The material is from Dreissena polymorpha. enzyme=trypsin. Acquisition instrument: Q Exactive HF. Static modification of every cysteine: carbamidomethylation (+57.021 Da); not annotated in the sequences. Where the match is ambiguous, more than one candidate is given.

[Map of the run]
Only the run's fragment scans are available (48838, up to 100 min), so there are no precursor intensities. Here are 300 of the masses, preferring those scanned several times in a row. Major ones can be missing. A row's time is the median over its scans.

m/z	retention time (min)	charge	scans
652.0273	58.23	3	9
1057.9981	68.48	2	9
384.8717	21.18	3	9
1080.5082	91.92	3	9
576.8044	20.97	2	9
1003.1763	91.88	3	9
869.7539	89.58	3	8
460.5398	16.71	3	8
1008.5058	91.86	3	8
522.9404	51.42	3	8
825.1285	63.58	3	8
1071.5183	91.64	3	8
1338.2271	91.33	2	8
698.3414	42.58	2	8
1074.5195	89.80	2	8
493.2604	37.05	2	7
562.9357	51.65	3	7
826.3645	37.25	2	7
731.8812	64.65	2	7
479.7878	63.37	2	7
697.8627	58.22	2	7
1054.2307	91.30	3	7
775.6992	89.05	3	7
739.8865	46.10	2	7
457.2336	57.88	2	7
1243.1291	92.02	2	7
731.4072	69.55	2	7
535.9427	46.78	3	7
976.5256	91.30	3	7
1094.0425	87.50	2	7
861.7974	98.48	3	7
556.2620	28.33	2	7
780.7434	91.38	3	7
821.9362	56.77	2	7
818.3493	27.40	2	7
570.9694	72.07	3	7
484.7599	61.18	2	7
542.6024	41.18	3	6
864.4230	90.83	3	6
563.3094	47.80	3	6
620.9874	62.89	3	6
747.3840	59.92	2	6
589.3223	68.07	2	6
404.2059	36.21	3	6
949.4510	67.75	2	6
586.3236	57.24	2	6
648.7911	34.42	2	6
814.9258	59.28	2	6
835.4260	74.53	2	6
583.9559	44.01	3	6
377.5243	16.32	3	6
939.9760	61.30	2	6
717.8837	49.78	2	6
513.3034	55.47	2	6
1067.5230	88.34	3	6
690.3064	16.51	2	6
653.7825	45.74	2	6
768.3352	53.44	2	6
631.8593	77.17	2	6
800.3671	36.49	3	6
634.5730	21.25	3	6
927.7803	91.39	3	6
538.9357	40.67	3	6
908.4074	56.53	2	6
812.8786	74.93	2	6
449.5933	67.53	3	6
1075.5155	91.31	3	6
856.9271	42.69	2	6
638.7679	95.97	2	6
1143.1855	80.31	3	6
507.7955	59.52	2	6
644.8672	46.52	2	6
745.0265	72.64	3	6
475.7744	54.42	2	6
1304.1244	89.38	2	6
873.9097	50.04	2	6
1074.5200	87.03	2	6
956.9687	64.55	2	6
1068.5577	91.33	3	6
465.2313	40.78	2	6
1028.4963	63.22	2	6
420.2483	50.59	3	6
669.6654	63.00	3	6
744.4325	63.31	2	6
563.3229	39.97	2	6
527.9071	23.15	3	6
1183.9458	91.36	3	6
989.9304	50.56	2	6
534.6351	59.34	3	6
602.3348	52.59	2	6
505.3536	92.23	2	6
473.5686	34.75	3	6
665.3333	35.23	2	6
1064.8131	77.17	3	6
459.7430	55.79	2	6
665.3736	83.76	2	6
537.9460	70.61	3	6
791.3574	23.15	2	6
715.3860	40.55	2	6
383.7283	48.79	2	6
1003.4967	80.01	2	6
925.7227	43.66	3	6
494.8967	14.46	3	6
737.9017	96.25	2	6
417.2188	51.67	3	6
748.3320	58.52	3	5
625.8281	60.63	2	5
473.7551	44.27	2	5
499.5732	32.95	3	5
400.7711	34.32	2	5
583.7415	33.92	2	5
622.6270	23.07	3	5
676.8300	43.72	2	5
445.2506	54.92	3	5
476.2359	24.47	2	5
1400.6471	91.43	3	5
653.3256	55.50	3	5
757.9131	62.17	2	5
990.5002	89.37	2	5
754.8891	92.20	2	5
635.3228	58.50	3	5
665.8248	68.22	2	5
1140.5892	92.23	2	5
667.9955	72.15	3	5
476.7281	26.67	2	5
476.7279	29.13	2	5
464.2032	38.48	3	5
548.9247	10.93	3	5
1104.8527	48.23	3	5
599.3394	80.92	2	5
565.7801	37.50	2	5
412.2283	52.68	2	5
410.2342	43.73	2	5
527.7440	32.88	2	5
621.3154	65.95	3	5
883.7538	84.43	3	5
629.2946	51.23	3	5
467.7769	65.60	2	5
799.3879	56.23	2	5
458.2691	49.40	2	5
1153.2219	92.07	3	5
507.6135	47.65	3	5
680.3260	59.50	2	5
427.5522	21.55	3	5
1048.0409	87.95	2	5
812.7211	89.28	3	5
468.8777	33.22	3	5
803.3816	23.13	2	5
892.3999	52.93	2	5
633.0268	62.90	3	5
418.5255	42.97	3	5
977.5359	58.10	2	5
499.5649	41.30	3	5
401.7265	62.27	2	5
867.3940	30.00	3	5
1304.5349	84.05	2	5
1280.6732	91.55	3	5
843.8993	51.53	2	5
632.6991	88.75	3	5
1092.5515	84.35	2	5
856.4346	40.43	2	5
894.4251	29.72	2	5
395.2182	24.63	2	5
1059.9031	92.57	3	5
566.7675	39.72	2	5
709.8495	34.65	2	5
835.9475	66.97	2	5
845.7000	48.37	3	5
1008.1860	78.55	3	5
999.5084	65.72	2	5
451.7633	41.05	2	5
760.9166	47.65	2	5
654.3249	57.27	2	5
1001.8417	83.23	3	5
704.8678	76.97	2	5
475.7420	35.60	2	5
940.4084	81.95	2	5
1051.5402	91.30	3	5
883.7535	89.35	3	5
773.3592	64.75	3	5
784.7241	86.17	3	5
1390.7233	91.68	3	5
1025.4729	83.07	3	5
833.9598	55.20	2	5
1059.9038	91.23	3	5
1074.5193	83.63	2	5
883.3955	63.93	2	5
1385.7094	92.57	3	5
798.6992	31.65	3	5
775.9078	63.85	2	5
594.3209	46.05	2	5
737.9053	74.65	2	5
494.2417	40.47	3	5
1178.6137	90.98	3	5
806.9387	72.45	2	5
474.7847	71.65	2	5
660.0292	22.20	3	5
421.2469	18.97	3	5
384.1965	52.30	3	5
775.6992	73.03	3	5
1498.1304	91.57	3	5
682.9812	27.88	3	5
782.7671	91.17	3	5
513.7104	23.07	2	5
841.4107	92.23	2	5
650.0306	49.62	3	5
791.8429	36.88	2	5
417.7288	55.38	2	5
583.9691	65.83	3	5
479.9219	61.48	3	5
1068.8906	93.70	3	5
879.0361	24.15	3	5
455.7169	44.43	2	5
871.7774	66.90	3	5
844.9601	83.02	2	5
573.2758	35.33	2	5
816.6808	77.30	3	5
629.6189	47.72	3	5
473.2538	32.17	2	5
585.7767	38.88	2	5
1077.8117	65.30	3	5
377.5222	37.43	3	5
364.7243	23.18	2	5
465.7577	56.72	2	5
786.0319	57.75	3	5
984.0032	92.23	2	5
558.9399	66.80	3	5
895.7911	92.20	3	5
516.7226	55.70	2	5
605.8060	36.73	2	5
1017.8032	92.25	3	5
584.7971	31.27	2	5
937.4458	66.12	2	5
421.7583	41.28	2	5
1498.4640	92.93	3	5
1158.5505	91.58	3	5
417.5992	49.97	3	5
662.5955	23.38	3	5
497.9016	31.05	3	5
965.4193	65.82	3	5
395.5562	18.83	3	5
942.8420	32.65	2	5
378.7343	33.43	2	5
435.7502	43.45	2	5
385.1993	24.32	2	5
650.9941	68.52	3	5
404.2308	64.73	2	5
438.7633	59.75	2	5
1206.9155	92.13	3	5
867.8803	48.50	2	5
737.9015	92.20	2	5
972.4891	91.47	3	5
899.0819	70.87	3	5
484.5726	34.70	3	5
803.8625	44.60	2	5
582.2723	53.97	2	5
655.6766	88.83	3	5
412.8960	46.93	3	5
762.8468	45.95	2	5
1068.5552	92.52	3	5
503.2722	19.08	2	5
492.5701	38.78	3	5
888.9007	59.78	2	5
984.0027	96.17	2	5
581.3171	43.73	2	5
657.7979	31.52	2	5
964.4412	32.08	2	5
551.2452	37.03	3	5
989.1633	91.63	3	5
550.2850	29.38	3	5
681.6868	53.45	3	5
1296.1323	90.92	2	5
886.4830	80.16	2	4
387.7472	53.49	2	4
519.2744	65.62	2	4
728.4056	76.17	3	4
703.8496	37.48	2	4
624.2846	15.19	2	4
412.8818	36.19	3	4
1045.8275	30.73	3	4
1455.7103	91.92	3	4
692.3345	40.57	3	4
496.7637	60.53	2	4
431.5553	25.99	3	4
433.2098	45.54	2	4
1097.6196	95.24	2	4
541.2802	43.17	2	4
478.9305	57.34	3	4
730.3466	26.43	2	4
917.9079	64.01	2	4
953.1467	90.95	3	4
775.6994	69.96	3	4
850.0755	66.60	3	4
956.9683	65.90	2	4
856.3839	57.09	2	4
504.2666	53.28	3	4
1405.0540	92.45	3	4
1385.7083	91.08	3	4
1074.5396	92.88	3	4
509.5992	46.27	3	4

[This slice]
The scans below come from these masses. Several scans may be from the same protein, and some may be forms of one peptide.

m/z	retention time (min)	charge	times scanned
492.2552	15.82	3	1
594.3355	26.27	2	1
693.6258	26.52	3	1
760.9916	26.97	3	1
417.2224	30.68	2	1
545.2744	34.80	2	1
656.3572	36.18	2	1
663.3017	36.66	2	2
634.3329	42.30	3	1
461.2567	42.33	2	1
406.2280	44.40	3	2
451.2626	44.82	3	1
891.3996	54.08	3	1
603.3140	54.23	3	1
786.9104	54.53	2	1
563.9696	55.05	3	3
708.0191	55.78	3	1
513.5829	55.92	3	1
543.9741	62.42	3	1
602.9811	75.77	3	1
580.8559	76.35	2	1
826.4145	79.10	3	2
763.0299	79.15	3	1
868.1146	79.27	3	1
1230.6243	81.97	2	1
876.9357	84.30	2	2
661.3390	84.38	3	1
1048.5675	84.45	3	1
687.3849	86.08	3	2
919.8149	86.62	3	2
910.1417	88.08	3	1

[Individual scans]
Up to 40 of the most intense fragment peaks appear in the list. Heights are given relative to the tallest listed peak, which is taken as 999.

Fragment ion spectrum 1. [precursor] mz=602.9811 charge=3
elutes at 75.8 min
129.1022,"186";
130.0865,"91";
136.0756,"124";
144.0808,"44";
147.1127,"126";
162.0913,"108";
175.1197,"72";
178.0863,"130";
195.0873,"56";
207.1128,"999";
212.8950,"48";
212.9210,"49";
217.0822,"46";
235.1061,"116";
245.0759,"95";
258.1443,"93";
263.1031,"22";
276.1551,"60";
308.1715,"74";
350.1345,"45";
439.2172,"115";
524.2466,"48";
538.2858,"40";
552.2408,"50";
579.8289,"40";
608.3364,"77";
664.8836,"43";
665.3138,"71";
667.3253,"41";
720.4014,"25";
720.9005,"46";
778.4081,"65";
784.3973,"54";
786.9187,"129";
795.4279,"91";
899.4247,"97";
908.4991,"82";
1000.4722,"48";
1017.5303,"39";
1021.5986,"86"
Assignment: SFDELGHLIKEVYEK
Probability correct: 0.99
What each peak is:
- y1-H2O, 129.10
- y1-NH3, 130.09
- Y immonium, 136.08
- y1, 147.11
- int GH, 195.09
- a2, 207.11
- int DE-CO, 217.08
- b2, 235.11
- int DE, 245.08
- y2-H2O, 258.14
- int FD, 263.10
- y2, 276.16
- int LGH, 308.17
- b3, 350.13
- y3, 439.22
- y4, 538.29
- y9++, 579.83
- y10++, 608.34
- y11++, 664.88
- y5, 667.33
- y12-H2O++, 720.40
- y12-NH3++, 720.90
- y6-NH3, 778.41
- y13++, 786.92
- y6, 795.43
- b8, 899.42
- y7, 908.50
- y8, 1021.60

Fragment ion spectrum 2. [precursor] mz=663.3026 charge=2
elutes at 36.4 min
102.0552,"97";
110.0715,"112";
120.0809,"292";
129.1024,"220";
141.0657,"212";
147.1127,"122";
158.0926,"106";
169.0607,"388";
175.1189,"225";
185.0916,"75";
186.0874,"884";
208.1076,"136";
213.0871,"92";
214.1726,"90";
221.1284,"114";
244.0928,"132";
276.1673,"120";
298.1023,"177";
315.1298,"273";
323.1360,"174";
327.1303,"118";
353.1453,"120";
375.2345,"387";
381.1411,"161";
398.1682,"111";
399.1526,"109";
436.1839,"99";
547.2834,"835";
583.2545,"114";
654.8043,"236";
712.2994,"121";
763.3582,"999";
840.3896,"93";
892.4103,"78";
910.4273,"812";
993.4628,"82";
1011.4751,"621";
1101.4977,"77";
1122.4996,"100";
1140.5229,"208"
Assignment: ANETFTDGDVTR
Probability correct: 0.99
What each peak is:
- E immonium, 102.06
- F immonium, 120.08
- a2, 158.09
- b2-NH3, 169.06
- y1, 175.12
- b2, 186.09
- int NE, 244.09
- y2, 276.17
- b3-NH3, 298.10
- b3, 315.13
- y3, 375.23
- b4-H2O, 398.17
- b4-NH3, 399.15
- y5, 547.28
- y7, 763.36
- y8-H2O, 892.41
- y8, 910.43
- y9-H2O, 993.46
- y9, 1011.48
- y10-H2O, 1122.50
- y10, 1140.52
Another precursor seems to contribute: QPNFKEFCEK/2 at m/z 663.81, with y1 147.11, y3 436.18, y4 583.25, y5 712.30, y6 840.39, y8 1101.50

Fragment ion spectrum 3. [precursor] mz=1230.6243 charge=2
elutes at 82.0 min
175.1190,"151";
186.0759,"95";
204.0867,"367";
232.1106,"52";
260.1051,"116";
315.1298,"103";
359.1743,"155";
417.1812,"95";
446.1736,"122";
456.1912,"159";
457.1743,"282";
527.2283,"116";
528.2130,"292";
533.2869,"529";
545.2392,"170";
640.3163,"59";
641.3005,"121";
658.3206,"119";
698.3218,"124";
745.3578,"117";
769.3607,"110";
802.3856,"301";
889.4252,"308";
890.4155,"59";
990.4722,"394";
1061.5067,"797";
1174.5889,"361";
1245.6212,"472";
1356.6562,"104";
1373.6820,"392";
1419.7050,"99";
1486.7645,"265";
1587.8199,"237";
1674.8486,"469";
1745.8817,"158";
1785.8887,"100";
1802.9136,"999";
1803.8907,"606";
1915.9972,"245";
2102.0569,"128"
Assignment: QMVDAIGASTLQAIATSGPDMQVR
Probability correct: 0.90
What each peak is:
- y1, 175.12
- a2, 232.11
- b2, 260.11
- b3, 359.17
- int MVDA, 417.18
- b4-H2O, 456.19
- b4-NH3, 457.17
- b5-H2O, 527.23
- b5-NH3, 528.21
- y4, 533.29
- b5, 545.24
- b6-H2O, 640.32
- b6-NH3, 641.30
- b6, 658.32
- b7-NH3, 698.32
- y6, 745.36
- b8-NH3, 769.36
- y7, 802.39
- y8, 889.43
- y9, 990.47
- y10, 1061.51
- y11, 1174.59
- y12, 1245.62
- y13-NH3, 1356.66
- y13, 1373.68
- y14, 1486.76
- y15, 1587.82
- y16, 1674.85
- y17, 1745.88
- y18-NH3, 1785.89
- y18, 1802.91
- y19, 1916.00
- y21, 2102.06

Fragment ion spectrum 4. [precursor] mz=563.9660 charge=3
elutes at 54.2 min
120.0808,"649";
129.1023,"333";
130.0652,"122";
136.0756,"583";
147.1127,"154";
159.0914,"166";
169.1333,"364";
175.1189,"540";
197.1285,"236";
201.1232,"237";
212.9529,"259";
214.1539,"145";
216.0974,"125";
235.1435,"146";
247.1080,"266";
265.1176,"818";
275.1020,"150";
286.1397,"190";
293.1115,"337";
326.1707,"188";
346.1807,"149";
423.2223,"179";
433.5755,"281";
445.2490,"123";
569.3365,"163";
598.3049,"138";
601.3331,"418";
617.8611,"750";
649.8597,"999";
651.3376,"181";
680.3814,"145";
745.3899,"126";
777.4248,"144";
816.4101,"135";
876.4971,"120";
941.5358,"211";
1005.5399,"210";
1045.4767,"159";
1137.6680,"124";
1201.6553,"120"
Assignment: EYVPPVEVEVVM[+15.9949]KR
Probability correct: 0.99
What each peak is:
- Y immonium, 136.08
- int VP-CO, 169.13
- y1, 175.12
- int VP, 197.13
- a2, 265.12
- b2-H2O, 275.10
- b2, 293.11
- int PVE, 326.17
- int VVM[+15.9949], 346.18
- int PPVE, 423.22
- y11+++, 433.58
- y10-CH4SO++, 569.34
- y10++, 601.33
- y11-CH4SO++, 617.86
- y11++, 649.86
- int PPVEVE, 651.34
- y6, 777.42
- y7, 876.50
- y8-CH4SO, 941.54
- y8, 1005.54
- y10-CH4SO, 1137.67
- y10, 1201.66

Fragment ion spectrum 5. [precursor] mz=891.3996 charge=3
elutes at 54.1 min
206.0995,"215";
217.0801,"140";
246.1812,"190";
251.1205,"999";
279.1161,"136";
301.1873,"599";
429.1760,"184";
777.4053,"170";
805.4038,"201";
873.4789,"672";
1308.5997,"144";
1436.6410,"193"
Assignment: MFTSEVQFGHAGACANADTETAEVK with an M+1 precursor
Probability correct: 0.60
What each peak is:
- y2, 246.18
- a2, 251.12
- b2, 279.12
- y7, 777.41
- y12, 1308.60
- y14, 1436.64

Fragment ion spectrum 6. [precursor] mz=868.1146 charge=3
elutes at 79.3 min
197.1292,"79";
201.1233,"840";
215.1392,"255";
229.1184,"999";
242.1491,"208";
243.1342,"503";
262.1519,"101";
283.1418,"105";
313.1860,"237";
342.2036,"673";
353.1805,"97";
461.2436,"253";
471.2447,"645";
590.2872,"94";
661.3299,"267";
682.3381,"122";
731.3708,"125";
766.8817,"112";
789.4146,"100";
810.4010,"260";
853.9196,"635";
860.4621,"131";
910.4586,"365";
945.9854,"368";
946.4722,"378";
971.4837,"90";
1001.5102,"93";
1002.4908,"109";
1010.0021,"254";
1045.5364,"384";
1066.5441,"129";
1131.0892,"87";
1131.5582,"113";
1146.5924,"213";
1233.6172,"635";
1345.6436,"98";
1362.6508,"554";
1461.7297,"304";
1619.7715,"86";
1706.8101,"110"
Assignment: DLLELQALSSAVESTGQAKAEAQSR
Probability correct: 0.99
What each peak is:
- a2, 201.12
- int LE-CO, 215.14
- b2, 229.12
- int LQ, 242.15
- int LE, 243.13
- y2, 262.15
- int LQA, 313.19
- b3, 342.20
- y4, 461.24
- b4, 471.24
- y5, 590.29
- y6, 661.33
- y14++, 731.37
- y15++, 766.88
- y7, 789.41
- y16++, 810.40
- y17++, 853.92
- y8, 860.46
- y18++, 910.46
- y19++, 945.99
- y9-NH3, 971.48
- y20-NH3++, 1001.51
- y20++, 1010.00
- y10, 1045.54
- y21++, 1066.54
- y22++, 1131.09
- y11, 1146.59
- y12, 1233.62
- y13-NH3, 1345.64
- y13, 1362.65
- y14, 1461.73
- y16, 1619.77
- y17, 1706.81

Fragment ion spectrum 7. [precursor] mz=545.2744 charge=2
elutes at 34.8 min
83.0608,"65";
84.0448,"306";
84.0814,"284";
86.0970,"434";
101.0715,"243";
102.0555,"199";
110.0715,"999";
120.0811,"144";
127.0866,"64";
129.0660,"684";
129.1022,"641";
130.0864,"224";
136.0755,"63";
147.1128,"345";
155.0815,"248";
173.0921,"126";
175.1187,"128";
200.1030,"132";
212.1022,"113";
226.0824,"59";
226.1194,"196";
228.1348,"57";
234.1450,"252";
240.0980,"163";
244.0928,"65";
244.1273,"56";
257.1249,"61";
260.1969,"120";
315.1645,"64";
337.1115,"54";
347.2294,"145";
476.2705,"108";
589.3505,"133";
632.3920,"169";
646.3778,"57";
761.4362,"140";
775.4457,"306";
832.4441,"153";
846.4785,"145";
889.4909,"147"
Assignment: EQNELELSK
Probability correct: 0.98
What each peak is:
- E-H2O immonium, 84.04
- K-NH3 immonium, 84.08
- L/I immonium, 86.10
- Q immonium, 101.07
- a1, 102.06
- y1-H2O, 129.10
- y1-NH3, 130.09
- y1, 147.11
- y2, 234.15
- b2-H2O, 240.10
- y3, 347.23
- y4, 476.27
- y5, 589.35
- y7, 832.44

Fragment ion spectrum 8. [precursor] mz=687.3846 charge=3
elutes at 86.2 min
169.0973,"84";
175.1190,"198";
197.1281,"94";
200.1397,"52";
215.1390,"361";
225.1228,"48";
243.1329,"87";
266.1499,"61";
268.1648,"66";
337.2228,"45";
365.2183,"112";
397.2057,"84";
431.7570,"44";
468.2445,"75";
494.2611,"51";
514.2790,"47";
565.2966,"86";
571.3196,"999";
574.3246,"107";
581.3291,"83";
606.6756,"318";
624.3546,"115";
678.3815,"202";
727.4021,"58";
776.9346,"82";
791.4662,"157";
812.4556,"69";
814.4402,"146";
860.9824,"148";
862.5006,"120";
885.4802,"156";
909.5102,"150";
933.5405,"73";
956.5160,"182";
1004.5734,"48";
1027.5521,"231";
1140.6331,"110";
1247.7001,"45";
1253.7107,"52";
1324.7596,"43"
Assignment: ELPPAVEALLAAAKDPIADR
Probability correct: 0.99
What each peak is:
- int PA, 169.10
- y1, 175.12
- int AK, 200.14
- a2, 215.14
- b2-H2O, 225.12
- b2, 243.13
- int PPA, 266.15
- int PAV, 268.16
- int PPAV, 365.22
- int PAVE, 397.21
- int PAVEA, 468.24
- int PPAVE, 494.26
- y10++, 514.28
- int PPAVEA, 565.30
- y5, 571.32
- y17+++, 574.32
- int PAVEAL, 581.33
- y18+++, 606.68
- y14++, 727.40
- y15++, 776.93
- y16++, 812.46
- y7, 814.44
- y17++, 860.98
- y8, 885.48
- y18++, 909.51
- y9, 956.52
- y10, 1027.55
- y11, 1140.63
- y12, 1253.71
- y13, 1324.76

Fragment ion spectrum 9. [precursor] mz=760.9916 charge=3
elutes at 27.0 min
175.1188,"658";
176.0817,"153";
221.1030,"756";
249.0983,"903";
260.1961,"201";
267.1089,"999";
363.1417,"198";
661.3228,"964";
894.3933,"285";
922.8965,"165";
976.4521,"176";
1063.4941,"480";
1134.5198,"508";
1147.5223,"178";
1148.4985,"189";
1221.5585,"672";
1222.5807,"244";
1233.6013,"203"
Assignment: EHNGGPNGCHSASTVDYWHR
Probability correct: 0.90
What each peak is:
- y1, 175.12
- b2-H2O, 249.10
- b2, 267.11
- b3-H2O, 363.14
- y4, 661.32
- y7, 976.45
- y8, 1063.49
- y9, 1134.52
- y10, 1221.56

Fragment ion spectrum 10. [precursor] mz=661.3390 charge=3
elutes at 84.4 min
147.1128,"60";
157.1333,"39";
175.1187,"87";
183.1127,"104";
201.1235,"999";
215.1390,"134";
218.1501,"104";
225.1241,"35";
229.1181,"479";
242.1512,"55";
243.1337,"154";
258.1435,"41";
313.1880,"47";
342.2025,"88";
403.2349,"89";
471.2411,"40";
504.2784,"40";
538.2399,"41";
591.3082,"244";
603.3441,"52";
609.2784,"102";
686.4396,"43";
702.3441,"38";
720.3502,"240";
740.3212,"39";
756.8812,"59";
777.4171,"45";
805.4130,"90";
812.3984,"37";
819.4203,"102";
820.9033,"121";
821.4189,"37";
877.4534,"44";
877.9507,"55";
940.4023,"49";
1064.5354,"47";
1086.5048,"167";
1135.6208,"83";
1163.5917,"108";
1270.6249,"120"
Assignment: not identified

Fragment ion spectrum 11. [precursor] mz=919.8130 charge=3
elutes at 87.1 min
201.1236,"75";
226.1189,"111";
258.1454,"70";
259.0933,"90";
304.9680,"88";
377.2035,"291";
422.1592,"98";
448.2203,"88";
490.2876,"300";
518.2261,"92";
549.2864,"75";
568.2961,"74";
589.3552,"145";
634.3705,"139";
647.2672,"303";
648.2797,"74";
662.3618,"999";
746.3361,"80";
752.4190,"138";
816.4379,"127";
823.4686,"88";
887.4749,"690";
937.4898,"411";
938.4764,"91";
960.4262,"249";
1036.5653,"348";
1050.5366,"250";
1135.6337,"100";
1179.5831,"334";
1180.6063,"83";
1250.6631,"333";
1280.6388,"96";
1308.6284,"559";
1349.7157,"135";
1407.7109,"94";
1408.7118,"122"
Assignment: RTGAYLPGAYEEVVDVVNAYVLTEK with an M+1 precursor
Probability correct: 0.99
What each peak is:
- int PGA, 226.12
- y2-H2O, 258.15
- int EE, 259.09
- y3, 377.20
- int YEE, 422.16
- int VNAY, 448.22
- y4, 490.29
- int PGAYE, 518.23
- y5, 589.36
- a6, 634.37
- int PGAYEE, 647.27
- b6, 662.36
- y6, 752.42
- b8, 816.44
- b9, 887.47
- y8, 937.49
- y9, 1036.57
- b10, 1050.54
- y10, 1135.63
- b11, 1179.58
- y11, 1250.66
- b12, 1308.63
- y12, 1349.72

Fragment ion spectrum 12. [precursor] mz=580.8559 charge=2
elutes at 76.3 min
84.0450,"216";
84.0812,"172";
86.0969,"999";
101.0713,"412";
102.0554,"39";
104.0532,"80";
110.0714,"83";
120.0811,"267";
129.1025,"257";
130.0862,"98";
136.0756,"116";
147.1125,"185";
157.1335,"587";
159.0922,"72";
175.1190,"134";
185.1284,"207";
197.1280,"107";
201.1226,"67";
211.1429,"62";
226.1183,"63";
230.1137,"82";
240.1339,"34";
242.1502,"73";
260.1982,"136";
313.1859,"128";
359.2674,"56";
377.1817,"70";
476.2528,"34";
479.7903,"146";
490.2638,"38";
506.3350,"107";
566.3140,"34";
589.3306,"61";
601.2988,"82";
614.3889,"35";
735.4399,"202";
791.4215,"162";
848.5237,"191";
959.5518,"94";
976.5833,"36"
Assignment: ALQLTQFVLK
Probability correct: 0.99
What each peak is:
- Q-NH3 immonium, 84.05
- K-NH3 immonium, 84.08
- L/I immonium, 86.10
- Q immonium, 101.07
- F immonium, 120.08
- y1-H2O, 129.10
- y1-NH3, 130.09
- y1, 147.11
- a2, 157.13
- b2, 185.13
- int TQ, 230.11
- int LQ, 242.15
- y2, 260.20
- b3, 313.19
- y3, 359.27
- int TQF, 377.18
- int TQFV, 476.25
- y8-H2O++, 479.79
- int LTQF, 490.26
- y4, 506.34
- y6, 735.44
- y7, 848.52
- y8-NH3, 959.55
- y8, 976.58

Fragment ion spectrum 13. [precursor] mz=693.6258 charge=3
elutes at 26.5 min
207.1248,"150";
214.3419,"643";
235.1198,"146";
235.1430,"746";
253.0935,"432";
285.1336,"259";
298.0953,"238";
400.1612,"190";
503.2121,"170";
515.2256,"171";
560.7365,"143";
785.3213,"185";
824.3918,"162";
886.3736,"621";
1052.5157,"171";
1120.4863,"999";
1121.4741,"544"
Assignment: YVDHFHCPHTCESYAR
Probability correct: 0.90
What each peak is:
- int PH-CO, 207.12
- int PH, 235.12
- a2, 235.14
- int DH, 253.09
- int HF, 285.13
- int HC, 298.10
- int DHF, 400.16
- y8-H2O++, 503.21
- b4, 515.23
- y6, 785.32
- y7, 886.37
- y9, 1120.49

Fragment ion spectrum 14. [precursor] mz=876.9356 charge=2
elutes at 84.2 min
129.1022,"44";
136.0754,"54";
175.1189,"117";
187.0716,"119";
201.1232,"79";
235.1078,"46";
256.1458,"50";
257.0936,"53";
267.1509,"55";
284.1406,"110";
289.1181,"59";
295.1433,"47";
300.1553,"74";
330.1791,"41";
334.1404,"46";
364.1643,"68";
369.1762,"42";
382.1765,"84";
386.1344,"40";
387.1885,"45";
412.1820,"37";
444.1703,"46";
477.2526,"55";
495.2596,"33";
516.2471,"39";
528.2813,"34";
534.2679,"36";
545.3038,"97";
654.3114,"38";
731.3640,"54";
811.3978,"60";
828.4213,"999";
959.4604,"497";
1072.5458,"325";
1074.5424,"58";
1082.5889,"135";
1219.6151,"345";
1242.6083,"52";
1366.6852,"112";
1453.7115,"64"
Assignment: GELSFFLMPGEQLER
Probability correct: 0.99
What each peak is:
- y1, 175.12
- b2, 187.07
- int LS, 201.12
- int SF, 235.11
- int FF-CO, 267.15
- int FF, 295.14
- b3, 300.16
- int SFF-H2O, 364.16
- b4-H2O, 369.18
- int SFF, 382.18
- b4, 387.19
- int PGEQ, 412.18
- int LSFF, 495.26
- b5-H2O, 516.25
- y4-NH3, 528.28
- y4, 545.30
- int PGEQLE, 654.31
- y6, 731.36
- y7-NH3, 811.40
- y7, 828.42
- y8, 959.46
- y9, 1072.55
- y10, 1219.62
- y11, 1366.69
- y12, 1453.71

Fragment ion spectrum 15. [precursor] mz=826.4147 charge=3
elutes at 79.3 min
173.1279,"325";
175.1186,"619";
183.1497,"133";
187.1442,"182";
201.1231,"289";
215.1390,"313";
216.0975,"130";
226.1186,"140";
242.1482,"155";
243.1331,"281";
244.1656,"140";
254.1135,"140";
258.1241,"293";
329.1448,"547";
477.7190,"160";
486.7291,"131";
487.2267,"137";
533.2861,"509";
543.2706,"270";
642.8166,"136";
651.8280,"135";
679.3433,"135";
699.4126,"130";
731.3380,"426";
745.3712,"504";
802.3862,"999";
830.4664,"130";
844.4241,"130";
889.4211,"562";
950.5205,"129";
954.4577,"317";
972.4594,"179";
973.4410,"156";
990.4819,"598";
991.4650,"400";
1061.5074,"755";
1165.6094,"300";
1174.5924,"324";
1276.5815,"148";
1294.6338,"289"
Assignment: QM[+15.9949]VDAIGASTLQAIATSGPDMQVR with an M+1 precursor
Probability correct: 0.90
What each peak is:
- y1, 175.12
- int TL-CO, 187.14
- int TL, 215.14
- int GAS, 216.10
- y9-H2O++, 486.73
- y9-NH3++, 487.23
- y4, 533.29
- b7, 731.34
- y6, 745.37
- b8, 802.39
- b9, 889.42
- b10-H2O, 972.46
- b10-NH3, 973.44
- y9, 990.48
- y10, 1061.51
- y11, 1174.59

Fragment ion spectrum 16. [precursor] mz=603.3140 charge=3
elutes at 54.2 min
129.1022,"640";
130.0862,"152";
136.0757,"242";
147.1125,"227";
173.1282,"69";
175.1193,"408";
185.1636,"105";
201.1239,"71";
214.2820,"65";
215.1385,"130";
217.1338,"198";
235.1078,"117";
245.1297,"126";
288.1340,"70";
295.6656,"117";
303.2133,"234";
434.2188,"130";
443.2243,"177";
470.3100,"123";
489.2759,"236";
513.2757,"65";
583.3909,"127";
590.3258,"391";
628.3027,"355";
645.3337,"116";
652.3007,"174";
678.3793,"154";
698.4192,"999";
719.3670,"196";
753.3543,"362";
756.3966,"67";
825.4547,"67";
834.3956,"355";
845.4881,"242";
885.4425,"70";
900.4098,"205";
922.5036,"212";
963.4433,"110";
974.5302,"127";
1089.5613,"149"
Assignment: LRSILDFEDETGEKR
Probability correct: 0.99
What each peak is:
- int SI-CO, 173.13
- y1, 175.12
- int SI, 201.12
- y5++, 295.67
- y2, 303.21
- b4, 470.31
- y4, 489.28
- b5, 583.39
- y5, 590.33
- b6, 698.42
- y6, 719.37
- b13++, 753.35
- y7, 834.40
- b7, 845.49
- y8, 963.44
- b8, 974.53
- b9, 1089.56

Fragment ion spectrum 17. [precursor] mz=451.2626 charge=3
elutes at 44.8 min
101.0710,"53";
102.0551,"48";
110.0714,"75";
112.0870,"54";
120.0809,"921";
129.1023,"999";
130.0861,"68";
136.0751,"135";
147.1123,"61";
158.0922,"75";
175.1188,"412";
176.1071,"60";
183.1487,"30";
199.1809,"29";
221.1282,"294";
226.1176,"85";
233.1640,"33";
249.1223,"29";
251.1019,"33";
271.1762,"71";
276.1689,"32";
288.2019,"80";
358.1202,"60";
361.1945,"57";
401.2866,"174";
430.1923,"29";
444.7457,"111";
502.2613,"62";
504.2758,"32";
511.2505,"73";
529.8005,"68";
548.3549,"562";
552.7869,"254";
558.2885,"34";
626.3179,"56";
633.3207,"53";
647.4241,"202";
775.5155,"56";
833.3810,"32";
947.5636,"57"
Assignment: FKEGDKVFLIR
Probability correct: 0.99
What each peak is:
- E immonium, 102.06
- R-NH3 immonium, 112.09
- F immonium, 120.08
- y1-NH3, 158.09
- y1, 175.12
- y2-NH3, 271.18
- b2, 276.17
- y2, 288.20
- y3, 401.29
- int KEGD, 430.19
- y9-H2O++, 529.80
- y4, 548.35
- y5, 647.42
- y6, 775.52
- y8, 947.56

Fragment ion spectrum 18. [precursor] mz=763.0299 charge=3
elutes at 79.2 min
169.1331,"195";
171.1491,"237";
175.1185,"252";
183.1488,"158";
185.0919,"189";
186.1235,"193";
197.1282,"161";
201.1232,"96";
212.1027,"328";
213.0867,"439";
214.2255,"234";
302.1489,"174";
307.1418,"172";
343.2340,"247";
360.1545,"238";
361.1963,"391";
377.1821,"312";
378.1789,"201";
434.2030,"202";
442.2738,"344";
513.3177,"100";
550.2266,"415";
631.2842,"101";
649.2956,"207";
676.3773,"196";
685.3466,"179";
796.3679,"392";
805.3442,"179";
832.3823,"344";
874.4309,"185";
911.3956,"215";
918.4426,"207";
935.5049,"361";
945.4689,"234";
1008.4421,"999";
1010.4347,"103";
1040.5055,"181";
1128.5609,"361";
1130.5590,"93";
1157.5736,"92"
Assignment: GKLDEAAM[+15.9949]IFSVPDFVGDACK with an M+1 precursor
Probability correct: 0.99
What each peak is:
- b2, 186.12
- y2, 307.14
- int PDF, 360.15
- y3, 378.18
- y5, 550.23
- y6-H2O, 631.28
- y6, 649.30
- b7, 685.35
- y7, 796.37
- b8, 832.38
- y8, 911.40
- b9, 945.47
- y9, 1008.44

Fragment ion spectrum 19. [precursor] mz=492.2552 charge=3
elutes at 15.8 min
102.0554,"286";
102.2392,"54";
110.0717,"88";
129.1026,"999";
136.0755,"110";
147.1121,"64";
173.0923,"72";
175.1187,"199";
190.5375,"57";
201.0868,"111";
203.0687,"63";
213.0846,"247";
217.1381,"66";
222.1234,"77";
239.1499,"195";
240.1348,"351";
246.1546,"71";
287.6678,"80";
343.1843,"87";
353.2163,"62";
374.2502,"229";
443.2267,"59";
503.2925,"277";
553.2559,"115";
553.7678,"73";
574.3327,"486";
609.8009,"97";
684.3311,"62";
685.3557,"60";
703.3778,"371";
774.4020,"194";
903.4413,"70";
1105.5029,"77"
Assignment: QKISDEAEAEKAR
Probability correct: 0.99
What each peak is:
- E immonium, 102.06
- int EA-CO, 173.09
- y1, 175.12
- int EA, 201.09
- b2-H2O, 239.15
- b2-NH3, 240.13
- y2, 246.15
- y5++, 287.67
- y6-H2O++, 343.18
- b3-NH3, 353.22
- y3, 374.25
- y8-H2O++, 443.23
- y4, 503.29
- y10++, 553.26
- y5, 574.33
- y11++, 609.80
- b6-NH3, 684.33
- y6-H2O, 685.36
- y6, 703.38
- y7, 774.40
- y8, 903.44
- y10, 1105.50

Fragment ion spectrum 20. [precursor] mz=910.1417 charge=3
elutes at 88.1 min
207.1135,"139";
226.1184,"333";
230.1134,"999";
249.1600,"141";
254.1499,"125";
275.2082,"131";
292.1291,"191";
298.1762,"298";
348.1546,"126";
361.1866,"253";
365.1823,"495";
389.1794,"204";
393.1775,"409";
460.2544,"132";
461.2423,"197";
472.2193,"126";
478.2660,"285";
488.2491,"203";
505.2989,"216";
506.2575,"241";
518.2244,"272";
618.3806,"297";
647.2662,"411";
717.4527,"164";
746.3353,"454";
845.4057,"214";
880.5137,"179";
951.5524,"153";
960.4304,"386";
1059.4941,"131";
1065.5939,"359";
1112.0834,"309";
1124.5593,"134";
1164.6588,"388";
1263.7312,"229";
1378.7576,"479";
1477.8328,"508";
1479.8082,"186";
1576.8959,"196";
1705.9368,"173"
Assignment: TGAYLPGAYEEVVDVVNAYVLTEKK
Probability correct: 0.99
What each peak is:
- int PGA, 226.12
- b3, 230.11
- y2, 275.21
- int GAY, 292.13
- a4, 365.18
- int PGAY, 389.18
- b4, 393.18
- a5, 478.27
- b5-H2O, 488.25
- y4, 505.30
- b5, 506.26
- int PGAYE, 518.22
- y5, 618.38
- int PGAYEE, 647.27
- y6, 717.45
- y7, 880.51
- y8, 951.55
- y9, 1065.59
- y20++, 1112.08
- y10, 1164.66
- y11, 1263.73
- y12, 1378.76
- y13, 1477.83
- y14, 1576.90
- y15, 1705.94

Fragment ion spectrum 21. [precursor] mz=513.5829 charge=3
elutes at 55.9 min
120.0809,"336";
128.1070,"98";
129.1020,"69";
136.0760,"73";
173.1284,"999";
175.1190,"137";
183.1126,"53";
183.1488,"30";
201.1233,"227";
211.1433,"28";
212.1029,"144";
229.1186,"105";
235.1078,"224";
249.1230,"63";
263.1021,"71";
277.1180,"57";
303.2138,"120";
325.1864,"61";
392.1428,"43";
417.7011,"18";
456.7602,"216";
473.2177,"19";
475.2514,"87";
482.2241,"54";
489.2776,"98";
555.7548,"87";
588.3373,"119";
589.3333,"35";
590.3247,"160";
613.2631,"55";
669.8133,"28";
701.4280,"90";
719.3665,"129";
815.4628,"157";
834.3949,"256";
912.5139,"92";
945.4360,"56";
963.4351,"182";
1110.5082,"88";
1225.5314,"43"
Compared with scan 16, the neutral mass is about 269.19 Da lighter. The peaks in common include that scan's y1, y2, y4, y5, y6, y7 and y8. Moved by the same mass: scan 16's b4 to 201.12 (b2 here).
Assignment: SILDFEDETGEKR
Probability correct: 0.99
What each peak is:
- F immonium, 120.08
- a2, 173.13
- y1, 175.12
- b2-H2O, 183.11
- b2, 201.12
- int LD, 229.12
- int DF-CO, 235.11
- int FE-CO, 249.12
- int DF, 263.10
- int FE, 277.12
- y2, 303.21
- int DFE, 392.14
- y7++, 417.70
- y8-H2O++, 473.22
- y8++, 482.22
- y4, 489.28
- y9++, 555.75
- y5, 590.32
- y11++, 669.81
- y6, 719.37
- y7, 834.39
- y8, 963.44
- y9, 1110.51
- y10, 1225.53
Another precursor seems to contribute: IPNILEQAK/2 at m/z 513.30, with b2 211.14, b3 325.19, y4 475.25, y5 588.34, y7 815.46, y8 912.51

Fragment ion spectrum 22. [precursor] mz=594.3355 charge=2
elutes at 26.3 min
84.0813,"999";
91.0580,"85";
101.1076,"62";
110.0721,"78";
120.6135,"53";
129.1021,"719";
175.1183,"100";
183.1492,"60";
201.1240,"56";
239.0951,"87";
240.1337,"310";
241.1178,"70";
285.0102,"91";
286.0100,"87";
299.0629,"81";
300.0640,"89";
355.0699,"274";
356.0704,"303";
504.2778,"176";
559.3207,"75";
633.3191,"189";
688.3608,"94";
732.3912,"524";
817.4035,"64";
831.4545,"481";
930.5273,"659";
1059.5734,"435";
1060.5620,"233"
Assignment: KEVVVEETVR
Probability correct: 0.99
What each peak is:
- K-NH3 immonium, 84.08
- a1, 101.11
- y1, 175.12
- int TV, 201.12
- b2-H2O, 240.13
- b2-NH3, 241.12
- y4, 504.28
- y5, 633.32
- y6, 732.39
- y7, 831.45
- y8, 930.53
- y9, 1059.57

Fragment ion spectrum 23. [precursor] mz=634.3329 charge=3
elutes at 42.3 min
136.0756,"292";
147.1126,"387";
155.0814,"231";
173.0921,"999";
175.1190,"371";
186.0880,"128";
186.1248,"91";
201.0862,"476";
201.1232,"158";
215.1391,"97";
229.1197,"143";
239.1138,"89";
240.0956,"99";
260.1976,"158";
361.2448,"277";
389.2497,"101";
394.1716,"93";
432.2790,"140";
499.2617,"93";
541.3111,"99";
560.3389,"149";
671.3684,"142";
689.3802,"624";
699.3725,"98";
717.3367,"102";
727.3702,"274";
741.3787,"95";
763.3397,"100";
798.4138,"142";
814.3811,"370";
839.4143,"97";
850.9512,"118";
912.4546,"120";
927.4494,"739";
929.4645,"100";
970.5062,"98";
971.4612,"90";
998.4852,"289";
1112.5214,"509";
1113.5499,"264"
Assignment: AEAARIEGEANVEQATLK with an M+1 precursor
Probability correct: 0.99
What each peak is:
- y1, 147.11
- a2, 173.09
- int AN, 186.09
- b2, 201.09
- int VE-CO, 201.12
- int TL, 215.14
- int VE, 229.12
- y2, 260.20
- y3, 361.24
- y4, 432.28
- b5, 499.26
- y5, 560.34
- y6-H2O, 671.37
- y6, 689.38
- b7, 741.38
- b8, 798.41
- b9, 927.45
- b10, 998.49
- b11, 1112.52

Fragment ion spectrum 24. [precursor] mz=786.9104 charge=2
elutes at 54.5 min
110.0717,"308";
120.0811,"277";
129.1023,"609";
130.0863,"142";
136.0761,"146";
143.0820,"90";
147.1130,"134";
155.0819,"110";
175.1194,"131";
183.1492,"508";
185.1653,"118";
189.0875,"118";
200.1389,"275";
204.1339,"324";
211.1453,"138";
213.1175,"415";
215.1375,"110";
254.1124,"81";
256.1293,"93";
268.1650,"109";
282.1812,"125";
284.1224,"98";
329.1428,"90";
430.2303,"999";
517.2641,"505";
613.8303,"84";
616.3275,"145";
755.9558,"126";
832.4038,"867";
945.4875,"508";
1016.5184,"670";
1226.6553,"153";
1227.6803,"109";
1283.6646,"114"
Assignment: TSTGPIAISEVSPEGK
Probability correct: 0.99
What each peak is:
- y1-H2O, 129.10
- y1-NH3, 130.09
- y1, 147.11
- int GP, 155.08
- int PI-CO, 183.15
- b2, 189.09
- y2, 204.13
- int PI, 211.15
- int TGP, 256.13
- int GPI, 268.17
- int PIA, 282.18
- int PEG, 284.12
- b4-H2O, 329.14
- y4, 430.23
- y5, 517.26
- y12++, 613.83
- y6, 616.33
- y8, 832.40
- y9, 945.49
- y10, 1016.52
- y12, 1226.66
- y13, 1283.66

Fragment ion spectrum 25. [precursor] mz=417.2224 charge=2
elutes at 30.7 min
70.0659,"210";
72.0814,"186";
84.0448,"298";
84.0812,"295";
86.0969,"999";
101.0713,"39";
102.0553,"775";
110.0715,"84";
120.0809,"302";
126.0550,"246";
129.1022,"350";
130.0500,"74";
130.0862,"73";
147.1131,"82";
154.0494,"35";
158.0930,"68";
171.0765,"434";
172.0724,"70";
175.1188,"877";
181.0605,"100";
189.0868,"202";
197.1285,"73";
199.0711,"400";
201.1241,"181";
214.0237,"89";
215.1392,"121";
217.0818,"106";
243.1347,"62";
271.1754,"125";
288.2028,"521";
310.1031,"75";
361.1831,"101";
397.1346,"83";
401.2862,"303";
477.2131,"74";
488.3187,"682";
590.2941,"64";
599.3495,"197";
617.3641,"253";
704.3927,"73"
Assignment: ESESLIR
Probability correct: 0.99
What each peak is:
- E-H2O immonium, 84.04
- L/I immonium, 86.10
- a1, 102.06
- y1-NH3, 158.09
- y1, 175.12
- a2, 189.09
- b2-H2O, 199.07
- int SL, 201.12
- b2, 217.08
- y2-NH3, 271.18
- y2, 288.20
- y3, 401.29
- y4, 488.32
- y5-H2O, 599.35
- y5, 617.36
- y6, 704.39

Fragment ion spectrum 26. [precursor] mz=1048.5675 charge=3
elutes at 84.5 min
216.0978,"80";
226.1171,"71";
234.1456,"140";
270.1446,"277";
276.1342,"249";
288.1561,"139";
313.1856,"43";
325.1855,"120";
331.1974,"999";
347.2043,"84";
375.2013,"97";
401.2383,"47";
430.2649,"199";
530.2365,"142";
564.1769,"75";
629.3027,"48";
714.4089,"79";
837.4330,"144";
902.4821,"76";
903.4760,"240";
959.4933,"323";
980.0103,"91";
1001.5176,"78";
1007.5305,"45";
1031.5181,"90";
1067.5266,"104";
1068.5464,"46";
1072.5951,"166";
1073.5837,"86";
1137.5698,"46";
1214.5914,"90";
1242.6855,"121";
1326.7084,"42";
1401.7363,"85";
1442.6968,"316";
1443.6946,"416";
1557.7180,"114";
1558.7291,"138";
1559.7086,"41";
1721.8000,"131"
Assignment: STVITDGKTPINLFNTAQGLIGGMGGAVVPSK
Probability correct: 0.90
What each peak is:
- int NT, 216.10
- y2, 234.15
- b3-H2O, 270.14
- b3, 288.16
- y3-H2O, 313.19
- int PIN, 325.19
- y3, 331.20
- int NLF, 375.20
- b4, 401.24
- y4, 430.26
- y8, 714.41
- y10, 902.48
- b9, 903.48
- y11, 959.49
- b19++, 980.01
- y21-NH3++, 1007.53
- y14, 1242.69

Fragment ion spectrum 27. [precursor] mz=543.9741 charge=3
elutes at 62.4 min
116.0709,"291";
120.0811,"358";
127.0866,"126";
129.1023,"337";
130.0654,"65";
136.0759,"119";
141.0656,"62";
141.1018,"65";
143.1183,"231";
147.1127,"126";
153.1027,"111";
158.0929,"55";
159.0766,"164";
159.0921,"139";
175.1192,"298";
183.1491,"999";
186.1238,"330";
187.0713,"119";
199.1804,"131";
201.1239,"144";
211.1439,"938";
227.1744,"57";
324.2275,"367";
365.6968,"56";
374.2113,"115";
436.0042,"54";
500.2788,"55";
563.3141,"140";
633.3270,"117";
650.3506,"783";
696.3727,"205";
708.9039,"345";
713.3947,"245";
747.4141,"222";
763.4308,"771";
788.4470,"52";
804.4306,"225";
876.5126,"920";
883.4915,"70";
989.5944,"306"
Assignment: NVTRLEIGPNTFIR
Probability correct: 0.90
What each peak is:
- F immonium, 120.08
- y1-NH3, 158.09
- y1, 175.12
- a2, 186.12
- y6-NH3++, 365.70
- y6++, 374.21
- int TRLE, 500.28
- y5-NH3, 633.33
- b6-NH3, 696.37
- y12++, 708.90
- b6, 713.39
- y6, 747.41
- y7, 804.43
- b8, 883.49

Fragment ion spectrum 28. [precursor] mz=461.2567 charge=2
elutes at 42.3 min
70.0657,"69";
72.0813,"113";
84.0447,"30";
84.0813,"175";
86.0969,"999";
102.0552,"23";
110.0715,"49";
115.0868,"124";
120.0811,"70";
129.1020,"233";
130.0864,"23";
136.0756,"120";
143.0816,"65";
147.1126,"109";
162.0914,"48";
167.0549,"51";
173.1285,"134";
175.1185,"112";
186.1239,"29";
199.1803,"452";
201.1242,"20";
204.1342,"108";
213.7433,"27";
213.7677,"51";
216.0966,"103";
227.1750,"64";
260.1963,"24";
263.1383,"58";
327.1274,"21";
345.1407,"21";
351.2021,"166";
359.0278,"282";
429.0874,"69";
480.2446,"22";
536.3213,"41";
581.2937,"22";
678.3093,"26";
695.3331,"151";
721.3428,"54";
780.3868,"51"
Assignment: LINTEFGK
Probability correct: 0.99
What each peak is:
- E-H2O immonium, 84.04
- K-NH3 immonium, 84.08
- L/I immonium, 86.10
- E immonium, 102.06
- F immonium, 120.08
- y1-H2O, 129.10
- y1-NH3, 130.09
- y1, 147.11
- y2-H2O, 186.12
- a2, 199.18
- y2, 204.13
- int NT, 216.10
- b2, 227.18
- int NTE-H2O, 327.13
- int NTE, 345.14
- y3, 351.20
- y4, 480.24
- y5, 581.29
- y6-NH3, 678.31
- y6, 695.33

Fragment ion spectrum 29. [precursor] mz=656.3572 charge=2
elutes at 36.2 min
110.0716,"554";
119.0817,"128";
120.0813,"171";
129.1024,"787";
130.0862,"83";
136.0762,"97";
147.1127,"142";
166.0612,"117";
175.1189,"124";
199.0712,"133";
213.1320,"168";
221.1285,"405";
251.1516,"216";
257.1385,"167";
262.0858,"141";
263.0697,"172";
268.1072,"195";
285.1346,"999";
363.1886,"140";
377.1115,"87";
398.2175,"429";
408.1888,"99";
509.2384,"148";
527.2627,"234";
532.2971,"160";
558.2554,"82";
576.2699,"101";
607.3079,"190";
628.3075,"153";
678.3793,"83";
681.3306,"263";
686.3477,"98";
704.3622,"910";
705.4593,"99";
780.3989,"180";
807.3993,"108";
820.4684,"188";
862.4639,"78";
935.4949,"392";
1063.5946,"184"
Assignment: TFKDDFGVVRK
Probability correct: 0.90
What each peak is:
- F immonium, 120.08
- y1-H2O, 129.10
- y1-NH3, 130.09
- y1, 147.11
- a2, 221.13
- y9++, 532.30
- y7, 820.47
- y8, 935.49
- y9, 1063.59

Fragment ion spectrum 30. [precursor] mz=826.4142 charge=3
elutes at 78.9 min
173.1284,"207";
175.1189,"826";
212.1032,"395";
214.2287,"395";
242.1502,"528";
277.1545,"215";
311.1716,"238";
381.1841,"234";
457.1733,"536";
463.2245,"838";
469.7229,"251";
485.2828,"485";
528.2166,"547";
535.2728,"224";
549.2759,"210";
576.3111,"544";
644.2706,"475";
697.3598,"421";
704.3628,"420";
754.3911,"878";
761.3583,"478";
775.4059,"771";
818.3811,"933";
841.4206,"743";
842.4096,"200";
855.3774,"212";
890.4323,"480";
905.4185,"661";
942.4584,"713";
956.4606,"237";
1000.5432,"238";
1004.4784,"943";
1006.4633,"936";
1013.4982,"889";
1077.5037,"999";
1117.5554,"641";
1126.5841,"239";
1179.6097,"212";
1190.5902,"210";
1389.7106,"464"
Assignment: QMVDAIGASTLQAIATSGPDM[+15.9949]QVR with an M+1 precursor
Probability correct: 0.90
What each peak is:
- y1, 175.12
- int AIG, 242.15
- y6++, 381.18
- b4-NH3, 457.17
- y4-CH4SO, 485.28
- b5-NH3, 528.22
- y4, 549.28
- y6-CH4SO, 697.36
- y6, 761.36
- y7, 818.38
- y8-CH4SO, 841.42
- y8, 905.42
- y9-CH4SO, 942.46
- b10-H2O, 956.46
- y9, 1006.46
- y10-CH4SO, 1013.50
- y10, 1077.50
- y11-CH4SO, 1126.58
- y11, 1190.59

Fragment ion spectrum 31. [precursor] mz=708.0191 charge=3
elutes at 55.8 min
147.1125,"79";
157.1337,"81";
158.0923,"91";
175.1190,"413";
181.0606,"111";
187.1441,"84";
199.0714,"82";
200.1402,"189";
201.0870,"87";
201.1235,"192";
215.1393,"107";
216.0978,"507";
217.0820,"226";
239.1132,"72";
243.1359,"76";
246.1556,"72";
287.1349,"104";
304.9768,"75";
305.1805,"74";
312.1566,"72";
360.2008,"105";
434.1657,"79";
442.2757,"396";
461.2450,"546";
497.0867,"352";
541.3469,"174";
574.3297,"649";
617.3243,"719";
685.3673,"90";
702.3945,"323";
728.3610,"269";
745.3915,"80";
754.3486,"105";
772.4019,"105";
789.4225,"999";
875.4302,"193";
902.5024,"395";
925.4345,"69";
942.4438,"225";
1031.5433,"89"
Assignment: SQAM[+15.9949]KIEAESELSQLTNAR
Probability correct: 0.99
What each peak is:
- y1-NH3, 158.09
- y1, 175.12
- int LT-CO, 187.14
- b2-NH3, 199.07
- int EA, 201.09
- int LS, 201.12
- int LT, 215.14
- b2, 216.10
- int ES, 217.08
- int IE, 243.14
- y2, 246.16
- b3, 287.13
- y3, 360.20
- b4, 434.17
- y4, 461.25
- y5, 574.33
- y6-NH3, 685.37
- y6, 702.39
- y7-NH3, 772.40
- y7, 789.42
- b8, 875.43
- y8, 902.50
- y9, 1031.54

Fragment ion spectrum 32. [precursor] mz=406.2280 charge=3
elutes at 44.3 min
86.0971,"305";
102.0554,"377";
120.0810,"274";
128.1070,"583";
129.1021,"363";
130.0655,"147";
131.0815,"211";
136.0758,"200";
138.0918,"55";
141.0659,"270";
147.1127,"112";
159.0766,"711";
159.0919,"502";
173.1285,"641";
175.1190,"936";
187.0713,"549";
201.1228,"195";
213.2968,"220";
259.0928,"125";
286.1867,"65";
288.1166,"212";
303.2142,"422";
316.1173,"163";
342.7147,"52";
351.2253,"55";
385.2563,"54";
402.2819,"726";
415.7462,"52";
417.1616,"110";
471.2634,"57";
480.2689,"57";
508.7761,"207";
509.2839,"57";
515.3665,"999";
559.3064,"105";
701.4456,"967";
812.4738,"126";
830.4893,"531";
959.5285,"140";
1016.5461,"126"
Assignment: VTGEEWLVKR
Probability correct: 0.99
What each peak is:
- L/I immonium, 86.10
- E immonium, 102.06
- int TG-CO, 131.08
- int TG-H2O, 141.07
- int TG, 159.08
- W immonium, 159.09
- a2, 173.13
- y1, 175.12
- int GE, 187.07
- b2, 201.12
- int EE, 259.09
- y2-NH3, 286.19
- int TGE, 288.12
- y2, 303.21
- y5-NH3++, 342.71
- y5++, 351.23
- y3-NH3, 385.26
- y3, 402.28
- y6++, 415.75
- int TGEE, 417.16
- y7-H2O++, 471.26
- y7++, 480.27
- y8++, 508.78
- y4, 515.37
- y9++, 559.31
- y5, 701.45
- y6-H2O, 812.47
- y6, 830.49
- y7, 959.53
- y8, 1016.55

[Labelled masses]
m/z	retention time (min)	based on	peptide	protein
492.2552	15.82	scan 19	QKISDEAEAEKAR	Major vault protein (A0A9D4MVN2)
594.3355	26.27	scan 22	KEVVVEETVR	Major vault protein (A0A9D4MVN2)
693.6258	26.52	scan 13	YVDHFHCPHTCESYAR	lysozyme (A0A9D4KC82)
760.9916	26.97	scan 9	EHNGGPNGCHSASTVDYWHR	lysozyme (A0A9D4KC82)
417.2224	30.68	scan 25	ESESLIR	Major vault protein (A0A9D4MVN2)
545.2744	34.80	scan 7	EQNELELSK	Major vault protein (A0A9D4MVN2)
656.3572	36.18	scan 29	TFKDDFGVVRK	Major vault protein (A0A9D4MVN2)
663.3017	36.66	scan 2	ANETFTDGDVTR	Major vault protein (A0A9D4MVN2)
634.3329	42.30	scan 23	AEAARIEGEANVEQATLK with an M+1 precursor	a variant or close relative of Major vault protein (A0A9D4MVN2)
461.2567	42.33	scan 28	LINTEFGK	Large ribosomal subunit protein eL14 (A0A9D4DZ23)
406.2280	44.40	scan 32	VTGEEWLVKR	Major vault protein (A0A9D4MVN2)
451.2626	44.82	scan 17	FKEGDKVFLIR	Enoyl reductase (ER) domain-containing protein (A0A9D4FQ72)
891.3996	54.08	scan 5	MFTSEVQFGHAGACANADTETAEVK with an M+1 precursor (uncertain)	ATP citrate synthase (A0A9D3XZ28), if the peptide is right
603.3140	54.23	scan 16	LRSILDFEDETGEKR	Major vault protein (A0A9D4MVN2)
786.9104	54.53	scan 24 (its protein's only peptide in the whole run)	TSTGPIAISEVSPEGK	Intermediate filament protein (A0A9D4FH12) (rests on one peptide)
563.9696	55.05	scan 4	EYVPPVEVEVVM[+15.9949]KR	Major vault protein (A0A9D4MVN2)
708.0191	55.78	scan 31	SQAM[+15.9949]KIEAESELSQLTNAR	Major vault protein (A0A9D4MVN2)
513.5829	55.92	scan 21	SILDFEDETGEKR	Major vault protein (A0A9D4MVN2)
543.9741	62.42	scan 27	NVTRLEIGPNTFIR	Major vault protein (A0A9D4MVN2)
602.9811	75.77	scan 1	SFDELGHLIKEVYEK	ATP citrate synthase (A0A9D3XZ28)
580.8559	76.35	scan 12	ALQLTQFVLK	Large ribosomal subunit protein eL14 (A0A9D4DZ23)
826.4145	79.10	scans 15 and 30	QM[+15.9949]VDAIGASTLQAIATSGPDMQVR with an M+1 precursor	Major vault protein (A0A9D4MVN2)
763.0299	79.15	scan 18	GKLDEAAM[+15.9949]IFSVPDFVGDACK with an M+1 precursor	Major vault protein (A0A9D4MVN2)
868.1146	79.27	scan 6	DLLELQALSSAVESTGQAKAEAQSR	Major vault protein (A0A9D4MVN2)
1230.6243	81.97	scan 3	QMVDAIGASTLQAIATSGPDMQVR	Major vault protein (A0A9D4MVN2)
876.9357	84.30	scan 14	GELSFFLMPGEQLER	Major vault protein (A0A9D4MVN2)
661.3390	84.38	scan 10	unlabelled	-
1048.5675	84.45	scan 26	STVITDGKTPINLFNTAQGLIGGMGGAVVPSK	Major vault protein (A0A9D4MVN2)
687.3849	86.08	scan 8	ELPPAVEALLAAAKDPIADR	Major vault protein (A0A9D4MVN2)
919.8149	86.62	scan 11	RTGAYLPGAYEEVVDVVNAYVLTEK with an M+1 precursor	Major vault protein (A0A9D4MVN2)
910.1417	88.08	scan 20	TGAYLPGAYEEVVDVVNAYVLTEKK	Major vault protein (A0A9D4MVN2)

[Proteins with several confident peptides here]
- Scans 2, 3, 4, 6, 7, 8, 11, 14, 15, 16, 18, 19, 20, 21, 22, 23, 25, 26, 27, 29, 30, 31 and 32: 21 peptides of Major vault protein (DPMN_006608, A0A9D4MVN2) or of its close relatives.
- Scans 9 and 13: 2 peptides of lysozyme (DPMN_110550, A0A9D4KC82). These scans cover residues 113-148 of its 159 residues.
- Scans 12 and 28: 2 peptides of Large ribosomal subunit protein eL14 (DPMN_171059, A0A9D4DZ23). These scans cover residues 55-64 and 123-130 of its 141 residues.